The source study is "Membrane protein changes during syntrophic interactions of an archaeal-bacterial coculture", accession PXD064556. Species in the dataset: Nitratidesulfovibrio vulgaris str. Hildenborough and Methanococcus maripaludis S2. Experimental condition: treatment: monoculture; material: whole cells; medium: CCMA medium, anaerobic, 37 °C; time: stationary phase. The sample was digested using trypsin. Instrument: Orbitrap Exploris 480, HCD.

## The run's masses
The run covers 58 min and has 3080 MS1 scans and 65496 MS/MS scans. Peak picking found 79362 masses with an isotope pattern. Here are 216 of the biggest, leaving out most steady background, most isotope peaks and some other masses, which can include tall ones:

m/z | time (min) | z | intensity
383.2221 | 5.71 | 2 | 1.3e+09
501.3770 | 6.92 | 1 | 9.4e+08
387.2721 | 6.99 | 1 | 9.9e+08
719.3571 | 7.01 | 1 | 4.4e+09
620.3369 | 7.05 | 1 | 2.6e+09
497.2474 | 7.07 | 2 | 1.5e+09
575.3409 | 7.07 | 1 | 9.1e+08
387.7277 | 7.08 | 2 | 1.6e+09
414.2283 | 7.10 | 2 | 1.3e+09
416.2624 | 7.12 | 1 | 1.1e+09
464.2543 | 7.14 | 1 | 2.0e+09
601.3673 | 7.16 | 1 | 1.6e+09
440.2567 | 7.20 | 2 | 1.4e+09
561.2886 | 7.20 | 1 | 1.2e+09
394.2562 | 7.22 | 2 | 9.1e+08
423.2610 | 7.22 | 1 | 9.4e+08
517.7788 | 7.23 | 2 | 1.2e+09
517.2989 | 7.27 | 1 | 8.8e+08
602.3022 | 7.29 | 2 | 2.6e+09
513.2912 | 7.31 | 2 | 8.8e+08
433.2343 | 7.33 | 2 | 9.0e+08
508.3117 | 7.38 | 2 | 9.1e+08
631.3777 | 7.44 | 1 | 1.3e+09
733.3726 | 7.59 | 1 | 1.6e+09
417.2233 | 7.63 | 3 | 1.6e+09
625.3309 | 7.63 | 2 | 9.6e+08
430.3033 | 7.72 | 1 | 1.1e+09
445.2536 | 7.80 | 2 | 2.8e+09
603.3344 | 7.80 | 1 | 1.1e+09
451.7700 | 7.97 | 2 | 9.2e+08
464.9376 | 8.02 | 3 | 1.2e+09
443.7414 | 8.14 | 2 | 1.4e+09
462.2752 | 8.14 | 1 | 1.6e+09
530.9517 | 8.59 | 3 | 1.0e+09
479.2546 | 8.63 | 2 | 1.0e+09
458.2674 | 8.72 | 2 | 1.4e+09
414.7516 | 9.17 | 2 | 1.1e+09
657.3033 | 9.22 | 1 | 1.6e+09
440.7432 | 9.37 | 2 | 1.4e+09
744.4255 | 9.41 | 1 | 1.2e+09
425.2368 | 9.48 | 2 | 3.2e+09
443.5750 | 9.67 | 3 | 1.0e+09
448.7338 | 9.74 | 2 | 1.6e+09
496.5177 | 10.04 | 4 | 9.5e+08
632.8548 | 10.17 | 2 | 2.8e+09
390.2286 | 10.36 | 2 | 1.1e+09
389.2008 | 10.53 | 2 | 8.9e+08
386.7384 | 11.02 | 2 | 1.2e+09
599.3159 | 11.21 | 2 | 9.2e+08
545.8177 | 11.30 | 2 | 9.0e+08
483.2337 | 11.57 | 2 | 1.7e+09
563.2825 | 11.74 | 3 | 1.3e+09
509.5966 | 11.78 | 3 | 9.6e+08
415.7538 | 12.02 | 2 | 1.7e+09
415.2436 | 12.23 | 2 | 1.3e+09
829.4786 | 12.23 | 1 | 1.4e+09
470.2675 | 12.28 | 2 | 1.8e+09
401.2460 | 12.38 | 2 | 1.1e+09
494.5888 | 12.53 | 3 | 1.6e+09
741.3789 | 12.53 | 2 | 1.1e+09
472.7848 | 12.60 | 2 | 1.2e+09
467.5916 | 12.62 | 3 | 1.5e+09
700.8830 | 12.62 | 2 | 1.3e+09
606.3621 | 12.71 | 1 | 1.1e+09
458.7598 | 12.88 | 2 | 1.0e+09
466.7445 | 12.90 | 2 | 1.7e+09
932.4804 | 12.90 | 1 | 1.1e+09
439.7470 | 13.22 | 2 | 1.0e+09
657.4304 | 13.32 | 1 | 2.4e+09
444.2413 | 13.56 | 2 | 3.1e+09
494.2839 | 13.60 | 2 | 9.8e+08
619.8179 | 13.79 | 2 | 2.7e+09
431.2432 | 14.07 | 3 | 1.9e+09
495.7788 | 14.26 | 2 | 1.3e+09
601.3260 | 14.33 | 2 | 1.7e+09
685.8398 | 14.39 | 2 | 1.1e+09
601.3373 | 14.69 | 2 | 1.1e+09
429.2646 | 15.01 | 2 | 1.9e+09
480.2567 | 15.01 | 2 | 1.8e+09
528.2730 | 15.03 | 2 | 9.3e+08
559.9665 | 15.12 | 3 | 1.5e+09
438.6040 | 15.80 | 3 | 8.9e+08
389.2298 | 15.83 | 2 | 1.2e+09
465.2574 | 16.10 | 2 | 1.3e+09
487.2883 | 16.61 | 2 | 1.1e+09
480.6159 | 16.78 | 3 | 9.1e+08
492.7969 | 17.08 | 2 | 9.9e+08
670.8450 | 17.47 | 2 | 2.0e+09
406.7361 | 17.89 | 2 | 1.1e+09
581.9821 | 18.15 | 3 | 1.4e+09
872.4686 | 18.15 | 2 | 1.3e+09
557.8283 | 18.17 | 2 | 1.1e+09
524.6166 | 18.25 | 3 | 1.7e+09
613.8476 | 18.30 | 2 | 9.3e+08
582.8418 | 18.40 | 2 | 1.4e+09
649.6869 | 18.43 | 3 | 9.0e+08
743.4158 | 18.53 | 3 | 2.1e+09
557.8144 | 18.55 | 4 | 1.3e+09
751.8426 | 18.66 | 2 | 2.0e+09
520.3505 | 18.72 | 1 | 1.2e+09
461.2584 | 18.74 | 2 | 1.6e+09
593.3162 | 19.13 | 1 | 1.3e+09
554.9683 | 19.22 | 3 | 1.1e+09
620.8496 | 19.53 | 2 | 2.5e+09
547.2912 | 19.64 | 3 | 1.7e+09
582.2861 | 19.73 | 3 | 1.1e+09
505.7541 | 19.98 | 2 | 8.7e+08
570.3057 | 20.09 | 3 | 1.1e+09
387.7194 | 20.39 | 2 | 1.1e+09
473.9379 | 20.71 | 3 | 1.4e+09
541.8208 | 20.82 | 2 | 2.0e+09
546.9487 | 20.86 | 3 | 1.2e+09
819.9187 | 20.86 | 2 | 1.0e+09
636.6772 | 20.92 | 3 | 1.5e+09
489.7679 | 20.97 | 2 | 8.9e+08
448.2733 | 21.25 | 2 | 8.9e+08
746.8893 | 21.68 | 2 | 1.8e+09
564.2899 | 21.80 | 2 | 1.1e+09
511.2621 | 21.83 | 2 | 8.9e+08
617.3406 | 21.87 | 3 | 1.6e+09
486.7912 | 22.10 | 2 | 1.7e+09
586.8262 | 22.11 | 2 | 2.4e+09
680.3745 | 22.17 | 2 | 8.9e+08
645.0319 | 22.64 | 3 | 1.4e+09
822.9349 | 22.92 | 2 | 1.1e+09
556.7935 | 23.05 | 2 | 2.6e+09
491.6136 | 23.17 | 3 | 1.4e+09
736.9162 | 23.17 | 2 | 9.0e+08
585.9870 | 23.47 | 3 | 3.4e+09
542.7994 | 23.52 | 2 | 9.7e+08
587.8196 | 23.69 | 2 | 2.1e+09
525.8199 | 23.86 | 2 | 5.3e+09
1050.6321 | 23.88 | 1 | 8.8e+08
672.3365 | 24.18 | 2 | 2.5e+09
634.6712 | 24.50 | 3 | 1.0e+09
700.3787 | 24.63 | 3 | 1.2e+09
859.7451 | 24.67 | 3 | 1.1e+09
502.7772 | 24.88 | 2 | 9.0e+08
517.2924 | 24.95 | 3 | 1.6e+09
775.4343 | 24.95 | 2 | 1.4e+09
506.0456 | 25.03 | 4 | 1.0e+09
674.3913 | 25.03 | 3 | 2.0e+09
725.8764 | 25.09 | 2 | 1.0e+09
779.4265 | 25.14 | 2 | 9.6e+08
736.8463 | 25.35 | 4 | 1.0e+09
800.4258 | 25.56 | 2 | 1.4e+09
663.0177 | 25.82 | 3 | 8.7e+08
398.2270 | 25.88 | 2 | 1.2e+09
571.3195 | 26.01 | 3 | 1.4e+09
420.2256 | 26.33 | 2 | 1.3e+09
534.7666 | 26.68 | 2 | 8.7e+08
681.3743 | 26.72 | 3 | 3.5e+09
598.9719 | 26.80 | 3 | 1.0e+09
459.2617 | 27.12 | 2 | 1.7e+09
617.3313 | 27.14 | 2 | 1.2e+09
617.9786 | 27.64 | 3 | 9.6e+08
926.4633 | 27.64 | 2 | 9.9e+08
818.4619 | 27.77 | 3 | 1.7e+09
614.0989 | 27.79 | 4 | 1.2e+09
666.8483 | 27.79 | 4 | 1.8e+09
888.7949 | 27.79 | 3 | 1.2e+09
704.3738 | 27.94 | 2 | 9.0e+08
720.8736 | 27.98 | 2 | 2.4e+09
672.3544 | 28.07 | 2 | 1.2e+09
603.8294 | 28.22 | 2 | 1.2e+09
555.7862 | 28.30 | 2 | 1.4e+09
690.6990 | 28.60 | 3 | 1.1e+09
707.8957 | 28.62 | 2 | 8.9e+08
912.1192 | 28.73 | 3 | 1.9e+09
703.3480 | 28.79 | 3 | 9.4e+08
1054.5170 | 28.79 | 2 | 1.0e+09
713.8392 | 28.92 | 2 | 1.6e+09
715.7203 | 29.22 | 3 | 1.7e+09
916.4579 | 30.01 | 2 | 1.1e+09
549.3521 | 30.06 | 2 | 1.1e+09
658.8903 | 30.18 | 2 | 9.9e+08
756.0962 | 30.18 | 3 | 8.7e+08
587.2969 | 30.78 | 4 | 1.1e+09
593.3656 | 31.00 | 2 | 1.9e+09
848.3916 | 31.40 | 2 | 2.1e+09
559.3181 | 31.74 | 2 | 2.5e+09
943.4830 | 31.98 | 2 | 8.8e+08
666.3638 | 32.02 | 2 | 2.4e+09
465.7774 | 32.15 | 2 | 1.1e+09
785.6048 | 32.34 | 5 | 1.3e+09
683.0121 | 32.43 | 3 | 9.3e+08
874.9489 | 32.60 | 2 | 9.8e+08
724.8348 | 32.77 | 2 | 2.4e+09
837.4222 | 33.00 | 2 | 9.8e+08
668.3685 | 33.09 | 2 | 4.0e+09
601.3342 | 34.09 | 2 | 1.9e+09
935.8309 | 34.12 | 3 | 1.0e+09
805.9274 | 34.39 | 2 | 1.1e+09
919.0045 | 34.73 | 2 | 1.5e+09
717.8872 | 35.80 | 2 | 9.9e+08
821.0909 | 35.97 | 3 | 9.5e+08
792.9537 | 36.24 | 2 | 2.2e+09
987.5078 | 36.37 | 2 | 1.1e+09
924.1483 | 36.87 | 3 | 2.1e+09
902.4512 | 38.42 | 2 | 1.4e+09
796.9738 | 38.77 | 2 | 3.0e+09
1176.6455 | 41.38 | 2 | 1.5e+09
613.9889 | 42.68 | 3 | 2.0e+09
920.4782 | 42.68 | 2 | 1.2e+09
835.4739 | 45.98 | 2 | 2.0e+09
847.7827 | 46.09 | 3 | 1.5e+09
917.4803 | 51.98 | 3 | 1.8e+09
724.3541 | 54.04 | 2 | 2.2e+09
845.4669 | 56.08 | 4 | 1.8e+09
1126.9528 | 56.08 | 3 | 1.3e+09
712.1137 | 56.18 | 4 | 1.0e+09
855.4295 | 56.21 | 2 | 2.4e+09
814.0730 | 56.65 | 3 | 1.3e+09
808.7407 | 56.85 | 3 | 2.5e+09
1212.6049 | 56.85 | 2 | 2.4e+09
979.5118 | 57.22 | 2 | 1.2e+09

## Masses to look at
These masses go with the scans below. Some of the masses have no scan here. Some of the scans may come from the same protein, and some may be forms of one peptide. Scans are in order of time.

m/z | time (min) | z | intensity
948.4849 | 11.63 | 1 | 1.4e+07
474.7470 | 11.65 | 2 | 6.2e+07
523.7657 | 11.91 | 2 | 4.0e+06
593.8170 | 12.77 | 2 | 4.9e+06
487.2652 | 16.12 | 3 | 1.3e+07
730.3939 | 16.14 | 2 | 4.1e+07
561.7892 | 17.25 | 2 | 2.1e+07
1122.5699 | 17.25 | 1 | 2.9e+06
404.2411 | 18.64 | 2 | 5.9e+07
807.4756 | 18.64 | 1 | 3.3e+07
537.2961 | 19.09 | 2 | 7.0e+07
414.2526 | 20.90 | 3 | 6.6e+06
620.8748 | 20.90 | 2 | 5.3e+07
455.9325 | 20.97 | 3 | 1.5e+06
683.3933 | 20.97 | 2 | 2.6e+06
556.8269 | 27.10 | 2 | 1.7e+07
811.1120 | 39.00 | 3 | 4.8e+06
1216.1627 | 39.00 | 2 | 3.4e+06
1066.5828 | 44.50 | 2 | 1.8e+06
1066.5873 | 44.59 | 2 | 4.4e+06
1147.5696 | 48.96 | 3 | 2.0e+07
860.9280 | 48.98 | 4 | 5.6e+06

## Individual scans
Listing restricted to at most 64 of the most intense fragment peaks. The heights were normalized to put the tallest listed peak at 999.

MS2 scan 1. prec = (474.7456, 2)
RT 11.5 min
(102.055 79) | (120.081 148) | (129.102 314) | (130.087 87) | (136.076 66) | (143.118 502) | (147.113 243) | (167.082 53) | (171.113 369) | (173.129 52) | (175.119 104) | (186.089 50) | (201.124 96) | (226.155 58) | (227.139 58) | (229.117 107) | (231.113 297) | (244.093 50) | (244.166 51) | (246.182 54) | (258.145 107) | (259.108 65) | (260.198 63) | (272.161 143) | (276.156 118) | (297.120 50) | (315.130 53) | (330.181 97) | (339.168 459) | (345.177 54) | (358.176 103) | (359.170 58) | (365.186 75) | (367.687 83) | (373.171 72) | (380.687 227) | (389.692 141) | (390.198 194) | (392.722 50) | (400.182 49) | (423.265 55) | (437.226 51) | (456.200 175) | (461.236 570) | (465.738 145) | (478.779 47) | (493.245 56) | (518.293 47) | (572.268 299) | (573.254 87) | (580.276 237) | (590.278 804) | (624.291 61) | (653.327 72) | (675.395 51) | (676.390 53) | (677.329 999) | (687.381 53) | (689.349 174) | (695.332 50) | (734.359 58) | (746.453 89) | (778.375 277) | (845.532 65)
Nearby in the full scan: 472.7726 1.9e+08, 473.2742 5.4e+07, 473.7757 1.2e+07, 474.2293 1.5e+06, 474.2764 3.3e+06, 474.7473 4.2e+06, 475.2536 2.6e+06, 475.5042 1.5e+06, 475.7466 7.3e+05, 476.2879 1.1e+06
Match: GLTPSQSMK (prob. 0.99)
Marked peaks:
y6: 677.329
a2: 143.118
y6^2: 339.168
b2: 171.113
y1-H2O: 129.102
y7: 778.375
y1: 147.113
y5: 580.276
y7-H2O^2: 380.687
p-H2O^2: 465.738
b3: 272.161
y7^2: 389.692
y1-NH3: 130.087
y3: 365.186
b7-H2O: 653.327
y4: 493.245
a3: 244.166
y8-H2O^2: 437.226
PSQS internal: 400.182

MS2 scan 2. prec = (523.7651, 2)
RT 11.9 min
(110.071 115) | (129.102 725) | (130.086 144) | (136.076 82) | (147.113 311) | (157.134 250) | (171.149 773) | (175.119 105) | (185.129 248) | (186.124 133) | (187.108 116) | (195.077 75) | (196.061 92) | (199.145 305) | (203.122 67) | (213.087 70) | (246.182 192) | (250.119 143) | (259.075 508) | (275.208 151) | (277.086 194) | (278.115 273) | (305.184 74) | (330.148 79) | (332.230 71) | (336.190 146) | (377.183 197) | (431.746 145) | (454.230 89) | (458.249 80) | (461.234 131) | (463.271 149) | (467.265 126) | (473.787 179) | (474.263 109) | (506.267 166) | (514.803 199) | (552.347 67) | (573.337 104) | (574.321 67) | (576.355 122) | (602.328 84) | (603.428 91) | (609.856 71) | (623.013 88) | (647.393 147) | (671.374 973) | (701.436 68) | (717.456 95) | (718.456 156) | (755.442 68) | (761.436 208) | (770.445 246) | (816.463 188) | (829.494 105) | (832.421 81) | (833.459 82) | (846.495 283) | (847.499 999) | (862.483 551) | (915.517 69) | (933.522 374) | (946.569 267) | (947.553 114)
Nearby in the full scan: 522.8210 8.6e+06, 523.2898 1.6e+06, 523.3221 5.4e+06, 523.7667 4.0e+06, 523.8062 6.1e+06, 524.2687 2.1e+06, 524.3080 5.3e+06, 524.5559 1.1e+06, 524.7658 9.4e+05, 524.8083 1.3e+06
Match: EM(ox)VPINEAK (prob. 0.99)
Marked peaks:
y6: 671.374
y1-H2O: 129.102
b2-H2O: 259.075
y1: 147.113
y7: 770.445
b2: 277.086
y6^2: 336.190
y1-NH3: 130.086
y4: 461.234
PINE internal: 454.230
b2-CH4SO: 213.087
y5: 574.321

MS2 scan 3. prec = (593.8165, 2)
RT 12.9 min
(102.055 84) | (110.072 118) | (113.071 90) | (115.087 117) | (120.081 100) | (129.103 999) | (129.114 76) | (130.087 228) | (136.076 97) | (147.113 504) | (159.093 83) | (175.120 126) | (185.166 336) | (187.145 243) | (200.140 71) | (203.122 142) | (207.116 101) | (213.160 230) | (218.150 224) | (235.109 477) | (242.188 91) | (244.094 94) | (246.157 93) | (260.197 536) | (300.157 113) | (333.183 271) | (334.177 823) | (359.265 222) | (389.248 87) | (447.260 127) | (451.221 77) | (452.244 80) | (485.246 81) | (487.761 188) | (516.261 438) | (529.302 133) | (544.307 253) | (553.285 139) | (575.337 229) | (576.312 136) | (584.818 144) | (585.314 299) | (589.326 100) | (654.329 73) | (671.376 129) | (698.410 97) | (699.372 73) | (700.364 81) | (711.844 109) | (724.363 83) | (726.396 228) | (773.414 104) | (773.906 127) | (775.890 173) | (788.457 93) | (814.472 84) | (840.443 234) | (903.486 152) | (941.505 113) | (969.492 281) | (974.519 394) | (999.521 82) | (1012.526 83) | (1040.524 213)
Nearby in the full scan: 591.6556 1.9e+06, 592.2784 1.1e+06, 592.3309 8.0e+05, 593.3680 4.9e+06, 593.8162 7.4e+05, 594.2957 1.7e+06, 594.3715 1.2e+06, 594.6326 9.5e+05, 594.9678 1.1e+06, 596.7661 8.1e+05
Match: REMVPINEAK (prob. 0.80)
Marked peaks:
y1-H2O: 129.103
y1: 147.113
b4: 516.261
b8: 969.492
b7: 840.443
b6: 726.396
y1-NH3: 130.087
y2: 218.150
b9: 1040.524
p-H2O^2: 584.818
y6: 671.376
E immonium: 102.055
y9-H2O: 1012.526
b8^2: 485.246
a1: 129.114
y2-H2O: 200.140

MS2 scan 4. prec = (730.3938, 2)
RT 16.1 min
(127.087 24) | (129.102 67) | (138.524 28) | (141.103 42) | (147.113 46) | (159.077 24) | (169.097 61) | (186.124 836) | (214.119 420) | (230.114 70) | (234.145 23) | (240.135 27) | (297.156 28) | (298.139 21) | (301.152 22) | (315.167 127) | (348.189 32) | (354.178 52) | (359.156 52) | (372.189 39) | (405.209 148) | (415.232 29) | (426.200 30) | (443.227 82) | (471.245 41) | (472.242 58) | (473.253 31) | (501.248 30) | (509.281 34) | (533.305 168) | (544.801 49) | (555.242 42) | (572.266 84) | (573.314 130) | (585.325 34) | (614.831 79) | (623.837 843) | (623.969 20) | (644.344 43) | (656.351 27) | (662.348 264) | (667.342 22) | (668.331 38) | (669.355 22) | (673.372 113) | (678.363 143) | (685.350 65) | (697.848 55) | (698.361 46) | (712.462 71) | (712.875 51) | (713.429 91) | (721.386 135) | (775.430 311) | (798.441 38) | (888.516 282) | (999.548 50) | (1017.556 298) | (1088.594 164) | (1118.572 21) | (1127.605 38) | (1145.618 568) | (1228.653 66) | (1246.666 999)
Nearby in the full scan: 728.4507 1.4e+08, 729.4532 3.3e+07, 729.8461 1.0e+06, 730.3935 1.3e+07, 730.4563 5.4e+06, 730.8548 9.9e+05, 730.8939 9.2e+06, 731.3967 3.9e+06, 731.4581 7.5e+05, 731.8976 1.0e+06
Match: NVTGAELIEKGGGSK (prob. 0.99)
Marked peaks:
y13: 1246.666
y13^2: 623.837
a2: 186.124
y12: 1145.618
b2: 214.119
y8: 775.430
y10: 1017.556
y9: 888.516
y7: 662.348
y6: 533.305
y11: 1088.594
y5: 405.209
p-H2O^2: 721.386
y12^2: 573.314
b3: 315.167
y14^2: 673.372
b6: 572.266
b5: 443.227
y13-H2O^2: 614.831
TGA internal: 230.114
y1-H2O: 129.102
y13-H2O: 1228.653
b7: 685.350
TGAE internal: 359.156
b4-H2O: 354.178
y10-H2O: 999.548
y11^2: 544.801
y1: 147.113
y7-H2O: 644.344
b6-NH3: 555.242
b4: 372.189
b7-NH3: 668.331
y12-H2O: 1127.605
b8: 798.441
y10^2: 509.281
y4: 348.189
b5-NH3: 426.200
a5: 415.232
b3-H2O: 297.156
TG internal: 159.077
y2: 234.145
b7-H2O: 667.342
b3-NH3: 298.139

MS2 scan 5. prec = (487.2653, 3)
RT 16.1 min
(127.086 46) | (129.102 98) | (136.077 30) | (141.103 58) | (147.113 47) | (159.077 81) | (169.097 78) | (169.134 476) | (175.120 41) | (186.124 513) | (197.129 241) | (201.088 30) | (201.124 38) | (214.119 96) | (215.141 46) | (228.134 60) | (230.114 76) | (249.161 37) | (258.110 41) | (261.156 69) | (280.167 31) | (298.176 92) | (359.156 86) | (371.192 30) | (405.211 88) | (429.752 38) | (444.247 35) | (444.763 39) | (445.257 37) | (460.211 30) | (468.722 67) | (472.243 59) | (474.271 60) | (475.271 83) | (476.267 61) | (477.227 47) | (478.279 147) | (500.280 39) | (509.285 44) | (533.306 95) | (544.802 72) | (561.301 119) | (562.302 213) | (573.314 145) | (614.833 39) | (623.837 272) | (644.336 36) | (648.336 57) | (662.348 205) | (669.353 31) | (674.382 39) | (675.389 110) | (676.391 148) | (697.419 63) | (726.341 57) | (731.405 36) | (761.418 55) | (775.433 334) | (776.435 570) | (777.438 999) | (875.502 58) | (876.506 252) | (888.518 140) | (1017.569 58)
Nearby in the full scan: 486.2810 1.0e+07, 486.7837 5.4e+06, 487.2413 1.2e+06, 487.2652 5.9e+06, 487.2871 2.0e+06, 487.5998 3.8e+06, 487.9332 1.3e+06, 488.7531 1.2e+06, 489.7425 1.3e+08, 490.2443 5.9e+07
The same neutral mass as scan 4, at another charge and at about the same time. The peaks in common include that scan's y7, y8, y9, y10, y10^2, y11^2, y12^2 and y13^2.
Match: NVTGAELIEKGGGSK (prob. 0.99)
Marked peaks:
a2: 186.124
y8: 775.433
y13^2: 623.837
y7: 662.348
y12^2: 573.314
y9: 888.518
y1-H2O: 129.102
b2: 214.119
y6: 533.306
y5: 405.211
TGAE internal: 359.156
TGA internal: 230.114
y11^2: 544.802
y10: 1017.569
b14-H2O^2: 648.336
y1: 147.113
y10^2: 509.285
GAE internal: 258.110
y10-H2O^2: 500.280
y9^2: 444.763
y13-H2O^2: 614.833
y7-H2O: 644.336
GAEL internal: 371.192

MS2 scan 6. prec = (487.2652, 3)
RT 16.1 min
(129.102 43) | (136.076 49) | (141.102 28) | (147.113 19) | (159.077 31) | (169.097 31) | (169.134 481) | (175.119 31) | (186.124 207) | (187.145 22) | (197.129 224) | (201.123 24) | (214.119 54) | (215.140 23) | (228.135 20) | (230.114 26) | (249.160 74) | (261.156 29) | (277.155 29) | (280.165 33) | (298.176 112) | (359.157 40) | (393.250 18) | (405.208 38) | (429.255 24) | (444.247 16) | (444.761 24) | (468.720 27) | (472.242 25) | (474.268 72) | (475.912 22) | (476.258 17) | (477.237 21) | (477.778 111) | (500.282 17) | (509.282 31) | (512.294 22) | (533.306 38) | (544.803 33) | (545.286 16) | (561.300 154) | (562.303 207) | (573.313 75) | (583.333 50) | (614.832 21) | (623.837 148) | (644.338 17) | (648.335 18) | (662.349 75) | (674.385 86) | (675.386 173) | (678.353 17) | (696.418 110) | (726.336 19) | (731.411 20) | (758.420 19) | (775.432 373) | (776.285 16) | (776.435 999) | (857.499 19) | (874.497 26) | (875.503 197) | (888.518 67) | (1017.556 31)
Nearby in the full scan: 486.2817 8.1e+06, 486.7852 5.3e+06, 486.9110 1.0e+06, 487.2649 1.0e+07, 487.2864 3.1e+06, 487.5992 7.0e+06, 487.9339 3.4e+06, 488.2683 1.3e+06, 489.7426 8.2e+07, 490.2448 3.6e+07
The same precursor as scan 5 and at about the same time. The peaks in common include scan 5's y8, y9, y9^2, y10, y10^2, y11^2, y12^2 and y13^2.
Match: NVTGAELIEKGGGSK (prob. 0.99)
Marked peaks:
y8: 775.432
a2: 186.124
y13^2: 623.837
y7: 662.349
y12^2: 573.313
y9: 888.518
b2: 214.119
y1-H2O: 129.102
TGAE internal: 359.157
y6: 533.306
y5: 405.208
y11^2: 544.803
y10: 1017.556
y10^2: 509.282
TGA internal: 230.114
y9^2: 444.761
y13-H2O^2: 614.832
y1: 147.113
b14-H2O^2: 648.335
y10-H2O^2: 500.282
y7-H2O: 644.338

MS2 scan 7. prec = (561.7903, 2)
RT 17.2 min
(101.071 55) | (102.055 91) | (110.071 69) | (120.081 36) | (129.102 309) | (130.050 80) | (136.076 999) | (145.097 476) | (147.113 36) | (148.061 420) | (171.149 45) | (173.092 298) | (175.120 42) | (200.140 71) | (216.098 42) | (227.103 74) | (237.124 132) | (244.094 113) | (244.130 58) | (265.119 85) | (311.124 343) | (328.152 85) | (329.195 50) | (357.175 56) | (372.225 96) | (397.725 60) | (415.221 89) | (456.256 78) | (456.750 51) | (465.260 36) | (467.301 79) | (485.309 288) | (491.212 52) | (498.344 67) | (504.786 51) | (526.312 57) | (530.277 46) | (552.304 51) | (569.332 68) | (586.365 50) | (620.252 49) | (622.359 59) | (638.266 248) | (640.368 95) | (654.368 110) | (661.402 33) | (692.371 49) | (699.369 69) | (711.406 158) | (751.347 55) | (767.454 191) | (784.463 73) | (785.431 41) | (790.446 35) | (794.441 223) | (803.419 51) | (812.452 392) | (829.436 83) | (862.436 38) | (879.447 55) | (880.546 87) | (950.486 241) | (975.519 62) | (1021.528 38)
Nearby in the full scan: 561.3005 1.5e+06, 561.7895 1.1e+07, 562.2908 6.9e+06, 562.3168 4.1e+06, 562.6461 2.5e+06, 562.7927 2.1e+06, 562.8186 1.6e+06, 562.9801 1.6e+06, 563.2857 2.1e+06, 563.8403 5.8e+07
Match: TAAKLPETYE (prob. 0.99)
Marked peaks:
Y immonium: 136.076
a2: 145.097
y1: 148.061
b8: 812.452
y2: 311.124
b2: 173.092
b5: 485.309
y5: 638.266
y8: 950.486
b8-H2O: 794.441
b7: 711.406
TY-CO internal: 237.124
b4: 372.225
E immonium: 102.055
TY internal: 265.119
PET internal: 328.152
y1-H2O: 130.050
b5-H2O: 467.301
PE internal: 227.103
a8: 784.463
AK internal: 200.140
b9: 975.519
b8-H2O^2: 397.725
b3: 244.130
y6: 751.347
y7: 879.447
PETY internal: 491.212
y5-H2O: 620.252
y9: 1021.528
Probable second peptide in the scan: NEILQIHTR, charge 2, m/z 562.32; its peaks: y1 175.120, b2 244.094, b3 357.175, y4 526.312, y5 654.368, y6 767.454

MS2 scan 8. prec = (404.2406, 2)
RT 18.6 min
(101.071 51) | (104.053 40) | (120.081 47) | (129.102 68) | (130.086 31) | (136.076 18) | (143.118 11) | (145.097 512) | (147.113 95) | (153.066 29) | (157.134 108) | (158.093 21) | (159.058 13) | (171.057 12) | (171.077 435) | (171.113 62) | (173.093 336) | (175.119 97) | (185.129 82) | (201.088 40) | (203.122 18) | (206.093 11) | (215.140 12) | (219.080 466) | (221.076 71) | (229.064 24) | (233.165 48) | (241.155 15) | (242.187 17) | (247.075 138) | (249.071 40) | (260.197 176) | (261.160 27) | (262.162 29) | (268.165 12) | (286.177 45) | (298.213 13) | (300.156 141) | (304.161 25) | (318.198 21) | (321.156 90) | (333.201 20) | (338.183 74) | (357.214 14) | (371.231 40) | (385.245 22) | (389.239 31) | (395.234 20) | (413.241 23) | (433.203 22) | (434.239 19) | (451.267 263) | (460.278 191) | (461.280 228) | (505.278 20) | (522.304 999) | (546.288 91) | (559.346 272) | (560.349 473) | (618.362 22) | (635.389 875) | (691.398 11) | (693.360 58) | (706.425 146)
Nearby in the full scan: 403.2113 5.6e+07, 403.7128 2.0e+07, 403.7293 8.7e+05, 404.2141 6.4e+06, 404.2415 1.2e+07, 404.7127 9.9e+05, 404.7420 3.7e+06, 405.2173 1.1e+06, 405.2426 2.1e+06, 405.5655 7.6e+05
Match: TAIAIYR (prob. 0.99)
Marked peaks:
y4: 522.304
y5: 635.389
a2: 145.097
b2: 173.093
y3: 451.267
IAIY internal: 461.280
y6: 706.425
AI-CO internal: 157.134
y1: 175.119
y2-NH3: 321.156
AI internal: 185.129
y2: 338.183
b3: 286.177
y5-NH3: 618.362
y5^2: 318.198
y1-NH3: 158.093
p-H2O^2: 395.234
y4-NH3: 505.278
y3-NH3: 434.239
Y immonium: 136.076
b4: 357.214
IAI internal: 298.213
b3-H2O: 268.165

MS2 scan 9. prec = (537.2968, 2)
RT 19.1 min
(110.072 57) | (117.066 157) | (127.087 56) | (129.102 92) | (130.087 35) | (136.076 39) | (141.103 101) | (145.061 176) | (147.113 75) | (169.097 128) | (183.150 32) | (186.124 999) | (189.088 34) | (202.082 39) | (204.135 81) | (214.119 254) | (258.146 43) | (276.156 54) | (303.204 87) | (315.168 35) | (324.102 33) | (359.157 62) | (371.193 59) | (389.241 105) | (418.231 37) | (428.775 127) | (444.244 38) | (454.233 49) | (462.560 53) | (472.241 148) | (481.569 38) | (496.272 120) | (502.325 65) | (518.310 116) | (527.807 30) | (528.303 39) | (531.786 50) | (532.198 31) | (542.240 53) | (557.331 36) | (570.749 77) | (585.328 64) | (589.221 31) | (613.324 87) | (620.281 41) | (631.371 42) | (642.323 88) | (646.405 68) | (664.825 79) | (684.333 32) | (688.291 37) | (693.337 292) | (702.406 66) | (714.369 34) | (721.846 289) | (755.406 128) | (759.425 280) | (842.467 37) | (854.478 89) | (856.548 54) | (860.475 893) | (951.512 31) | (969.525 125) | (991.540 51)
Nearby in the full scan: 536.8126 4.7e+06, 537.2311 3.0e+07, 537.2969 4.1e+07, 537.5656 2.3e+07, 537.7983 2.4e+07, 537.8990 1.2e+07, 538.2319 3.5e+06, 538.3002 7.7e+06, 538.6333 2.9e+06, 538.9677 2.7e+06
Relative to scan 4, the neutral mass is about 386.19 Da lighter. The peaks in common include scan 4's b2, b3 and y1. Shifted by that mass: scan 4's y7 to 276.156 (y2 here), y8 to 389.241 (y3 here), y9 to 502.325 (y4 here), y10 to 631.371 (y5 here), y11 to 702.406 (y6 here).
Match: NVTGAELIEK (prob. 0.99)
Marked peaks:
a2: 186.124
y8: 860.475
y7: 759.425
b2: 214.119
y3: 389.241
y1-H2O: 129.102
y1: 147.113
y6: 702.406
y4: 502.325
TGAE internal: 359.157
GAEL internal: 371.193
y2: 276.156
y2-H2O: 258.146
y5: 631.371
y8-H2O: 842.467
b3: 315.168
y1-NH3: 130.087

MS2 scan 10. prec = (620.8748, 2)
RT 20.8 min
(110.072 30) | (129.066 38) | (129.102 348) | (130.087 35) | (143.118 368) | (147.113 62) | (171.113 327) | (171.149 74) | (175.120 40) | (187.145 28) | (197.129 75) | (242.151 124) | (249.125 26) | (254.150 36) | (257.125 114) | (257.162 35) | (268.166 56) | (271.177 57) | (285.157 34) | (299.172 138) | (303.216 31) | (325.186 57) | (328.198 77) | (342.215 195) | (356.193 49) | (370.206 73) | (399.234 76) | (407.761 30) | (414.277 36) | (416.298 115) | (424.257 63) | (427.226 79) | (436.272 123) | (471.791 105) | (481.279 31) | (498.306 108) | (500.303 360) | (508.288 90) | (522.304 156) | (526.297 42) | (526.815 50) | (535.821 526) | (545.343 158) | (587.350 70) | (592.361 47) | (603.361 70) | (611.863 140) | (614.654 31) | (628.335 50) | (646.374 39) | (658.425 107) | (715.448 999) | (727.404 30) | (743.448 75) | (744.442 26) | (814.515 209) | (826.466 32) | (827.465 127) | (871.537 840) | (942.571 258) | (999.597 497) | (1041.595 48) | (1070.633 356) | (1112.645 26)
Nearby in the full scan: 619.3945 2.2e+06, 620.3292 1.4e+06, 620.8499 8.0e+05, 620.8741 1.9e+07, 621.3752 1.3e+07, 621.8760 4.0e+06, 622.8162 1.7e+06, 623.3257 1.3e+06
Match: GLAGAGVGIELRK (prob. 0.99)
Marked peaks:
y6: 715.448
y8: 871.537
y11^2: 535.821
y10: 999.597
a2: 143.118
y10^2: 500.303
y11: 1070.633
y1-H2O: 129.102
b2: 171.113
y9: 942.571
y7: 814.515
a5: 342.215
y4: 545.343
p-H2O^2: 611.863
b4: 299.172
b3: 242.151
y8^2: 436.272
y3: 416.298
AGAG internal: 257.125
a7: 498.306
y5: 658.425
y9^2: 471.791
b7-H2O: 508.288
b6: 427.226
a6: 399.234
b5: 370.206
y1: 147.113
a4: 271.177
y11-H2O^2: 526.815
y12^2: 592.361
b7: 526.297
AG internal: 129.066
y1-NH3: 130.087
GAGV internal: 285.157
y2: 303.216
y7^2: 407.761

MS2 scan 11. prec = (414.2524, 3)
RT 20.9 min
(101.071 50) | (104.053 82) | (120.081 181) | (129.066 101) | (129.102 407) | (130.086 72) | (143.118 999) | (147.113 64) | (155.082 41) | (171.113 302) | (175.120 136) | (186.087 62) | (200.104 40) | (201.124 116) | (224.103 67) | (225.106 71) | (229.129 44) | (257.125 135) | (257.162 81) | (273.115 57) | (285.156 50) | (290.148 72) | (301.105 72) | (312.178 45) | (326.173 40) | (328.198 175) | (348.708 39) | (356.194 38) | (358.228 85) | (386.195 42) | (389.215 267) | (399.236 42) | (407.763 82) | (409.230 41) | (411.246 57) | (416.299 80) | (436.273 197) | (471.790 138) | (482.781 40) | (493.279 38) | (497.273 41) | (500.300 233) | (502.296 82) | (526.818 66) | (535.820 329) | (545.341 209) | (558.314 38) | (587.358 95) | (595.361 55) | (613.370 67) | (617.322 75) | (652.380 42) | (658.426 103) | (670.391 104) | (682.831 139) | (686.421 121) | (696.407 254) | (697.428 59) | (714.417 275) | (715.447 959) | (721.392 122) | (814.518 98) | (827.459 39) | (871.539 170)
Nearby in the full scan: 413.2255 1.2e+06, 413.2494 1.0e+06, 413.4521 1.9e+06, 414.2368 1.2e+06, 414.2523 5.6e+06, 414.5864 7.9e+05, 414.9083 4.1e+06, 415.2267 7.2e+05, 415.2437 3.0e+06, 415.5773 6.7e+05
Same neutral mass as scan 10, in a different charge state and at about the same time. The peaks in common include scan 10's y6, y7, y7^2, y8, y8^2, y9^2, y10^2 and y11^2.
Match: GLAGAGVGIELRK (prob. 0.99)
Marked peaks:
a2: 143.118
y6: 715.447
y1-H2O: 129.102
y11^2: 535.820
b2: 171.113
b9: 696.407
y10^2: 500.300
y4: 545.341
y8^2: 436.273
y8: 871.539
y9^2: 471.790
AGAG internal: 257.125
y5: 658.426
AG internal: 129.066
y7: 814.518
y6^2: 358.228
y7^2: 407.763
y3: 416.299
y1-NH3: 130.086
y11-H2O^2: 526.818
y1: 147.113
GAG internal: 186.087
GAGV internal: 285.156
AG-CO internal: 101.071
ELR internal: 399.236
AGA internal: 200.104

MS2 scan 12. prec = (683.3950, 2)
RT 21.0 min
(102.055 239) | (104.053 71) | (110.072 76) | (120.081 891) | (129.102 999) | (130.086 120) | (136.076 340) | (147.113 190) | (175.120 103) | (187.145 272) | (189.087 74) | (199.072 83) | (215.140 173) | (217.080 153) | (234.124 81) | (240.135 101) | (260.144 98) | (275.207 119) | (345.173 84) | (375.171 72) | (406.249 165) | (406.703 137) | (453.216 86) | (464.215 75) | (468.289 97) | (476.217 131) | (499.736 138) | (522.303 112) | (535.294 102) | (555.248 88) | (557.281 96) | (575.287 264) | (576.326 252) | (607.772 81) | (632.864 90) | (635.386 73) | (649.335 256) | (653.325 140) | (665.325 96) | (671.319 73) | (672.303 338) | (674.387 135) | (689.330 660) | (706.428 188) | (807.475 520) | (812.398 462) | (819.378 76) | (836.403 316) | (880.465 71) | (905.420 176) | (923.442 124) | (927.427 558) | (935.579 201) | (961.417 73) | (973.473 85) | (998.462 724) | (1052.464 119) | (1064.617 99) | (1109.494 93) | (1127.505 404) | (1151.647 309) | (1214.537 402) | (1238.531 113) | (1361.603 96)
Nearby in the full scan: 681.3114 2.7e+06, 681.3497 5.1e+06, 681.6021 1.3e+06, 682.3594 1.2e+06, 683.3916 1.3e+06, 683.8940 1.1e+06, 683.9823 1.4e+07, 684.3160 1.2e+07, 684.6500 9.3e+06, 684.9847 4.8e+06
Compared with scan 8, this peptide measures about 558.31 Da heavier. Recurring here: that scan's y1, y4, y5 and y6.
Match: TLSEKTAIAIYR (prob. 0.99)
Marked peaks:
y7: 807.475
Y immonium: 136.076
y10: 1151.647
a2: 187.145
y10^2: 576.326
E immonium: 102.055
y8: 935.579
y6: 706.428
b2: 215.140
p-H2O^2: 674.387
y4: 522.303
y1: 175.120
y9: 1064.617
y8^2: 468.289
y11^2: 632.864
y5: 635.386

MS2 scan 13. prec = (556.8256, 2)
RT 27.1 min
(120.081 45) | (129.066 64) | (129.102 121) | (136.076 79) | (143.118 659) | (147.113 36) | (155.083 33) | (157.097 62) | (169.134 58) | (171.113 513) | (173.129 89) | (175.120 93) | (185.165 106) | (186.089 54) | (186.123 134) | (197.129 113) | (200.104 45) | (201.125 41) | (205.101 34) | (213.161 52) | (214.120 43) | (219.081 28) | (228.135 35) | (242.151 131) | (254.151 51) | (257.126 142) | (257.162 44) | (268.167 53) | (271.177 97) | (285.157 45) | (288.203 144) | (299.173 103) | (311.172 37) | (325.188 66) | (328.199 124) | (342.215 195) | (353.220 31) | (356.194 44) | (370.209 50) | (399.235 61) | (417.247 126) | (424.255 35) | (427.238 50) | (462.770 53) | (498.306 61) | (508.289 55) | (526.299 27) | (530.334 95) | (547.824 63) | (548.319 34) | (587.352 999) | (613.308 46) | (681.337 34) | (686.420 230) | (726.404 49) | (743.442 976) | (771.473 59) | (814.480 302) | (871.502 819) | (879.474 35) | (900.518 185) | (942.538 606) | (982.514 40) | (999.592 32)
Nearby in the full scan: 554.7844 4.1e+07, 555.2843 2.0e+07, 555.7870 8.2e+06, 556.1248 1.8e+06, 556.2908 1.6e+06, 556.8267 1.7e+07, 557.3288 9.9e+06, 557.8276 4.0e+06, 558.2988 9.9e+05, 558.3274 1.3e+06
Relative to scan 10, this peptide measures about 128.10 Da lighter. The peaks in common include that scan's b2, b3, b4, b5 and b7. Moved by the same mass: that scan's y2 to 175.120 (y1 here), y3 to 288.203 (y2 here), y4 to 417.247 (y3 here), y5 to 530.334 (y4 here), y6 to 587.352 (y5 here).
Match: GLAGAGVGIELR (prob. 0.99)
Marked peaks:
y5: 587.352
y7: 743.442
y9: 871.502
a2: 143.118
y10: 942.538
b2: 171.113
y8: 814.480
y6: 686.420
a5: 342.215
y2: 288.203
AGAG internal: 257.126
b3: 242.151
y3: 417.247
GV-CO internal: 129.102
b4: 299.173
y2-NH3: 271.177
y4: 530.334
y1: 175.120
AG internal: 129.066
p-H2O^2: 547.824
GV internal: 157.097
a7: 498.306
y3-H2O: 399.235
b7-H2O: 508.289
GAG internal: 186.089
y10-H2O^2: 462.770
b5: 370.209
AGA internal: 200.104
GAGV internal: 285.157
GVG internal: 214.120
AGV internal: 228.135
b7: 526.299

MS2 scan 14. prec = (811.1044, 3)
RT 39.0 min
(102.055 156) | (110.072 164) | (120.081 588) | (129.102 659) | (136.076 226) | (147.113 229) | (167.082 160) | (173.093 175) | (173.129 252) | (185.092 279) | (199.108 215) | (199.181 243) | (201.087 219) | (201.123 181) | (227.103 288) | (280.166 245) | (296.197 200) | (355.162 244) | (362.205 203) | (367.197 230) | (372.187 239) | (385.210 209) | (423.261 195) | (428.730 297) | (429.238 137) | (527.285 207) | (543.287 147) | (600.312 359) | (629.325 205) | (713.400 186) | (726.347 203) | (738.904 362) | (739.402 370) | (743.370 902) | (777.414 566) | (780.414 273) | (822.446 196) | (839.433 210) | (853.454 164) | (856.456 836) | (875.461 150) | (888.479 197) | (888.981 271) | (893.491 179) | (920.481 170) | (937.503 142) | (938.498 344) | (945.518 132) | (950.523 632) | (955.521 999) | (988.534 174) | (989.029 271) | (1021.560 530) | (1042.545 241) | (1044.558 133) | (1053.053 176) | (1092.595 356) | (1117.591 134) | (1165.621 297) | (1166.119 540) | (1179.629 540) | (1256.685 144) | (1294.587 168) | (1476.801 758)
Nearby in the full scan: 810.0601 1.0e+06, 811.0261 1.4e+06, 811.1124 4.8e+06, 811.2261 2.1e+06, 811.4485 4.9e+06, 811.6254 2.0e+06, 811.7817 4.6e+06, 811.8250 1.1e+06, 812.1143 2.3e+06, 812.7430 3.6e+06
Match: NGKTDLNLVPSISAAGIEEVYLK (prob. 0.90)
Marked peaks:
b9: 955.521
b7: 743.370
b8: 856.456
y14: 1476.801
y1-H2O: 129.102
y8: 950.523
y11: 1179.629
y9: 1021.560
y14^2 isotope: 739.402
y14^2: 738.904
y10: 1092.595
b9-NH3: 938.498
b8^2: 428.730
PS internal: 185.092
y6: 780.414
SI-CO internal: 173.129
b7^2: 372.187
y1: 147.113
Y immonium: 136.076
b8-NH3: 839.433
PSIS internal: 385.210
PSISAA internal: 527.285
b6: 629.325
b7-NH3: 726.347
y3: 423.261
SI internal: 201.123
y7: 893.491
PS-H2O internal: 167.082
E immonium: 102.055
b9-H2O: 937.503
Probable second peptide in the scan: KFDTNVAVNNVSFSVNKGEIFAFLGPNGAGK, charge 4, m/z 811.18; its peaks: y6 543.287, y7 600.312, y8 713.400, b8 875.461

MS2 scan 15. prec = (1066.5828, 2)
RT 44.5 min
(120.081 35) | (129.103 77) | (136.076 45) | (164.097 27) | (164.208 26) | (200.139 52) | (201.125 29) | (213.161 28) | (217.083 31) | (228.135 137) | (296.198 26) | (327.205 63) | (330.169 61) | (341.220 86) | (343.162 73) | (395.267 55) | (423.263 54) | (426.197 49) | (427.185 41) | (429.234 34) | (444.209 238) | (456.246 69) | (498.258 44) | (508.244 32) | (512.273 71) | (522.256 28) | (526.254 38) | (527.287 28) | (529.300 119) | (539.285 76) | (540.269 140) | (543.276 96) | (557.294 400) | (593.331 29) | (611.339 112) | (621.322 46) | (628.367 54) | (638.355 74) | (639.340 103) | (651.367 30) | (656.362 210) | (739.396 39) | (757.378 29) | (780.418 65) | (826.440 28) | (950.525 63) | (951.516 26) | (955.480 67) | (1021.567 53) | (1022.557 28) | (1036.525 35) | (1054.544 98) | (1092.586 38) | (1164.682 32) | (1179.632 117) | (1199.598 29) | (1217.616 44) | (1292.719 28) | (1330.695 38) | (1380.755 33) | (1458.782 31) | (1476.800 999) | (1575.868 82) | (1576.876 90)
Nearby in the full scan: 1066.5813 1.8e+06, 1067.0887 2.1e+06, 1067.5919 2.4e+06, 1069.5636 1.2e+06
Relative to scan 14, this peptide measures about 299.14 Da lighter. Recurring here: scan 14's y3, y6, y8, y9, y10, y11 and y14.
Match: TDLNLVPSISAAGIEEVYLK (prob. 0.99)
Marked peaks:
y14: 1476.800
b5: 557.294
b4: 444.209
b6: 656.362
b5-NH3: 540.269
LN internal: 228.135
a5: 529.300
y11: 1179.632
b6-NH3: 639.340
y15 isotope: 1576.876
LNL internal: 341.220
y15: 1575.868
y1-H2O: 129.103
b5-H2O: 539.285
b6-H2O: 638.355
DLN internal: 343.162
DLNL internal: 456.246
y6: 780.418
NLV internal: 327.205
y8: 950.525
b3: 330.169
y3: 423.263
a6: 628.367
y9: 1021.567
LN-CO internal: 200.139
b4-H2O: 426.197
Y immonium: 136.076
b4-NH3: 427.185
y10: 1092.586
y14-H2O: 1458.782
b2: 217.083
y5: 651.367
SI internal: 201.125
y12: 1292.719
LV internal: 213.161
b10-H2O: 1022.557
PSISAA internal: 527.287

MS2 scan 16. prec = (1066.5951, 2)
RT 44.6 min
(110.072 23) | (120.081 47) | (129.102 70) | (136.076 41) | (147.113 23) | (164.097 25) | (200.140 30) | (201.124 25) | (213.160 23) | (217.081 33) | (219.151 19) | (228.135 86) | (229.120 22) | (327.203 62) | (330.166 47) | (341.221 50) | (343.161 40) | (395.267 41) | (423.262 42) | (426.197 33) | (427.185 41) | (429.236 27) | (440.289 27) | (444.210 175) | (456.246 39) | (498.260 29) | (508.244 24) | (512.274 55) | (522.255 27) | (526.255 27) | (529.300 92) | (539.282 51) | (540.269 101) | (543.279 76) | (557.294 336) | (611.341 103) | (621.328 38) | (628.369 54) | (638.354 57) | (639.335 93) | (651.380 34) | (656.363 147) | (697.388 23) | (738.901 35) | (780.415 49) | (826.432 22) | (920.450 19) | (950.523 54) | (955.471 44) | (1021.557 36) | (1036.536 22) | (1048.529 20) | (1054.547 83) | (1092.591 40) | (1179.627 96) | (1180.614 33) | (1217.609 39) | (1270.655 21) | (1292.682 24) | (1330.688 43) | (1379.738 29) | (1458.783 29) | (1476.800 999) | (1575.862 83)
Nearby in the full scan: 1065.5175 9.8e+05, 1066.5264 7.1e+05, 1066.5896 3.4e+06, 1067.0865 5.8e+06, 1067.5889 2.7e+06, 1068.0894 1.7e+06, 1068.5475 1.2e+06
The same precursor as scan 15 and at about the same time. Recurring here: that scan's y5, y6, y8, y9, y10, y11, y14 and y15.
Match: TDLNLVPSISAAGIEEVYLK (prob. 0.90)
Marked peaks:
y14: 1476.800
b5: 557.294
b4: 444.210
b6: 656.363
b5-NH3: 540.269
y11: 1179.627
b6-NH3: 639.335
a5: 529.300
LN internal: 228.135
y15: 1575.862
y1-H2O: 129.102
NLV internal: 327.203
b6-H2O: 638.354
y8: 950.523
a6: 628.369
b5-H2O: 539.282
LNL internal: 341.221
y6: 780.415
b3: 330.166
y3: 423.262
Y immonium: 136.076
b4-NH3: 427.185
y10: 1092.591
DLN internal: 343.161
DLNL internal: 456.246
y9: 1021.557
y14^2: 738.901
y5: 651.380
b2: 217.081
b4-H2O: 426.197
LN-CO internal: 200.140
y14-H2O: 1458.783
y13: 1379.738
LNLV internal: 440.289
SI internal: 201.124
LV internal: 213.160
y1: 147.113
DL internal: 229.120

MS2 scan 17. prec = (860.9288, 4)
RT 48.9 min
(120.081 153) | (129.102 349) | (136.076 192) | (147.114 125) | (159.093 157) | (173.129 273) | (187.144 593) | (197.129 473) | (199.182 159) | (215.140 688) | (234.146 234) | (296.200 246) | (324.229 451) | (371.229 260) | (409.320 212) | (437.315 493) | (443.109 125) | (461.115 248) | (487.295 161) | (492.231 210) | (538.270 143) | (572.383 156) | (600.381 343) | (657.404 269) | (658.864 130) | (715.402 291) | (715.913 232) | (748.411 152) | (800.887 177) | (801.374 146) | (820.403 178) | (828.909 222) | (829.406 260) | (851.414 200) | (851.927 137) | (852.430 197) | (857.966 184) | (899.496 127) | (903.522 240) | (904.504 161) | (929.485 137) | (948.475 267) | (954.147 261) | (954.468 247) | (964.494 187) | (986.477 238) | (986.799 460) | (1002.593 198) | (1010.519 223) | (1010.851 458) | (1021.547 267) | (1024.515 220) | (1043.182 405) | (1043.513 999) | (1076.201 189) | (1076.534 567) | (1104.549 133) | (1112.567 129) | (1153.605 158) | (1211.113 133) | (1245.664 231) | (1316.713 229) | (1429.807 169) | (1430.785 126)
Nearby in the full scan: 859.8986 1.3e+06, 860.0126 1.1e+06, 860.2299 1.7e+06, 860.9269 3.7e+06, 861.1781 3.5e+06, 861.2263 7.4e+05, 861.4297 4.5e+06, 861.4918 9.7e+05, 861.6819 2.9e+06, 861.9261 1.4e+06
Match: ITVGIDDTDTKEEGAT(ph)WVLANEVGKLIEESK (prob. 0.75); ITVGIDDT(ph)DTKEEGATWVLANEVGKLIEESK (prob. 0.05); ITVGIDDTDT(ph)KEEGATWVLANEVGKLIEESK (prob. 0.05)
Marked peaks (first sequence):
y28^3 isotope: 1043.513
b2: 215.140
a2: 187.144
y29^3 isotope: 1076.534
b2-H2O: 197.129
y28^3: 1043.182
y1-H2O: 129.102
y13^2: 715.402
y16^2: 948.475
b4: 371.229
b3-H2O: 296.200
y8: 903.522
y26^3: 986.477
y2: 234.146
y11: 1245.664
y12: 1316.713
y4: 492.231
y9: 1002.593
y29^3: 1076.201
y15^2: 857.966
y13: 1429.807
W immonium: 159.093
y12^2: 658.864
y16-H3PO4^2: 899.496
y1: 147.114

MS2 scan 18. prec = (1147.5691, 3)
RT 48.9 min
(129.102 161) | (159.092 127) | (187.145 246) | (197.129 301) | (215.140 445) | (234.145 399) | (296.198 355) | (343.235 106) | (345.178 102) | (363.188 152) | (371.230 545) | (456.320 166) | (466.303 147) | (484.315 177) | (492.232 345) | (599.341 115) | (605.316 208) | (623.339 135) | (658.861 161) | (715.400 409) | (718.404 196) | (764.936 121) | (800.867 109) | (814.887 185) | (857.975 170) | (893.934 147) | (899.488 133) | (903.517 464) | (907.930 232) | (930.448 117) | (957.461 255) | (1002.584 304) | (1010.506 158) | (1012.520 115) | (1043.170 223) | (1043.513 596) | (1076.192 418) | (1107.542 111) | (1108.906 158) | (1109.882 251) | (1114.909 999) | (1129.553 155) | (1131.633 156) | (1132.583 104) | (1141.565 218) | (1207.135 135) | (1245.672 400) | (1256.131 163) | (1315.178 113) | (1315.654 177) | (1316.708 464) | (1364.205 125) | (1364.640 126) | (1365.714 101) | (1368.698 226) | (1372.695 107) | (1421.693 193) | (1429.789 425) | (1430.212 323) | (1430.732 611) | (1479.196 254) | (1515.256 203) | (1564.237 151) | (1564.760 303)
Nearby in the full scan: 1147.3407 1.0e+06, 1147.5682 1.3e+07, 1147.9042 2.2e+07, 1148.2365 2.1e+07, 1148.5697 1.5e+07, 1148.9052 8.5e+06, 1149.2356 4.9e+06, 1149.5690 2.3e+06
Match: ITVGIDDTDTKEEGAT(ph)WVLANEVGKLIEESK (prob. 0.80); ITVGIDDTDT(ph)KEEGATWVLANEVGKLIEESK (prob. 0.15)
Marked peaks (first sequence):
p-H3PO4^3: 1114.909
y28^3 isotope: 1043.513
b4: 371.230
y8: 903.517
y12: 1316.708
b2: 215.140
y13: 1429.789
y29^3: 1076.192
y13^2: 715.400
y11: 1245.672
y2: 234.145
b3-H2O: 296.198
y4: 492.232
y26-H3PO4^2: 1430.212
y9: 1002.584
b2-H2O: 197.129
b18-H3PO4^2: 957.461
y26^2: 1479.196
a2: 187.145
b17-H3PO4^2: 907.930
y28^3: 1043.170
y20^2: 1141.565
y5: 605.316
y28-H3PO4^2: 1515.256
y6: 718.404
b16-H3PO4^2: 814.887
b5: 484.315
y15^2: 857.975
a5: 456.320
y22^2: 1256.131
y1-H2O: 129.102
y12^2: 658.861
y10: 1131.633
y3: 363.188
y28^2: 1564.237
b5-H2O: 466.303
y22-H3PO4^2: 1207.135
y11^2: 623.339
y16-H3PO4^2: 899.488
W immonium: 159.092
y14^2: 764.936
b9: 930.448
y18^2: 1012.520
b6: 599.341
y24-H3PO4^2: 1315.178
y25-H3PO4^2: 1372.695
a4: 343.235
y3-H2O: 345.178

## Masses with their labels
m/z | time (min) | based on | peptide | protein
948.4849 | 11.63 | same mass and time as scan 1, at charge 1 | GLTPSQSMK | TiaS-like TCKD domain-containing protein (Q6LWW1)
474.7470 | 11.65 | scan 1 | GLTPSQSMK | TiaS-like TCKD domain-containing protein (Q6LWW1)
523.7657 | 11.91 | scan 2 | EM(ox)VPINEAK | TiaS-like TCKD domain-containing protein (Q6LWW1)
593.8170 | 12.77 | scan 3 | REMVPINEAK (uncertain) | TiaS-like TCKD domain-containing protein (Q6LWW1), if the peptide is right
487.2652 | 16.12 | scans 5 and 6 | NVTGAELIEKGGGSK | TiaS-like TCKD domain-containing protein (Q6LWW1)
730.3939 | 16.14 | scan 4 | NVTGAELIEKGGGSK | TiaS-like TCKD domain-containing protein (Q6LWW1)
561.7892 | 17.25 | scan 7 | TAAKLPETYE | TiaS-like TCKD domain-containing protein (Q6LWW1)
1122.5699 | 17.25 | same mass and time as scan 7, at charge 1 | TAAKLPETYE | TiaS-like TCKD domain-containing protein (Q6LWW1)
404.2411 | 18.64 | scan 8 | TAIAIYR | TiaS-like TCKD domain-containing protein (Q6LWW1)
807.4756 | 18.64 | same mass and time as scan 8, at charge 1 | TAIAIYR | TiaS-like TCKD domain-containing protein (Q6LWW1)
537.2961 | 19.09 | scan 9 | NVTGAELIEK | TiaS-like TCKD domain-containing protein (Q6LWW1)
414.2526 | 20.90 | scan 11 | GLAGAGVGIELRK | TiaS-like TCKD domain-containing protein (Q6LWW1)
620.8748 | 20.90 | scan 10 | GLAGAGVGIELRK | TiaS-like TCKD domain-containing protein (Q6LWW1)
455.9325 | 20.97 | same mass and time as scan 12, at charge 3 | TLSEKTAIAIYR | TiaS-like TCKD domain-containing protein (Q6LWW1)
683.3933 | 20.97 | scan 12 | TLSEKTAIAIYR | TiaS-like TCKD domain-containing protein (Q6LWW1)
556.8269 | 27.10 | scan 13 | GLAGAGVGIELR | TiaS-like TCKD domain-containing protein (Q6LWW1)
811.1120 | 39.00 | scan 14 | NGKTDLNLVPSISAAGIEEVYLK | TiaS-like TCKD domain-containing protein (Q6LWW1)
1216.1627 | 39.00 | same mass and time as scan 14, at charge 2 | NGKTDLNLVPSISAAGIEEVYLK | TiaS-like TCKD domain-containing protein (Q6LWW1)
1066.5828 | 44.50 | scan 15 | TDLNLVPSISAAGIEEVYLK | TiaS-like TCKD domain-containing protein (Q6LWW1)
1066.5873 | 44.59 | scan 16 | TDLNLVPSISAAGIEEVYLK | TiaS-like TCKD domain-containing protein (Q6LWW1)
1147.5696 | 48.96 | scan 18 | ITVGIDDTDTKEEGAT(ph)WVLANEVGKLIEESK (site uncertain) | TiaS-like TCKD domain-containing protein (Q6LWW1)
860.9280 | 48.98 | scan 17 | ITVGIDDTDTKEEGAT(ph)WVLANEVGKLIEESK (site uncertain) | TiaS-like TCKD domain-containing protein (Q6LWW1)

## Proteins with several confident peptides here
- Scans 1, 2, 4, 5, 6, 7, 8, 9, 10, 11, 12, 13, 14, 15, 16, 17 and 18: 12 peptides of TiaS-like TCKD domain-containing protein (MMP1593, Q6LWW1). These scans cover residues 63-85, 95-107, 111-125, 139-169, 221-241, 250-258 and 292-301 of its 301 residues. Scan 3 may belong here too.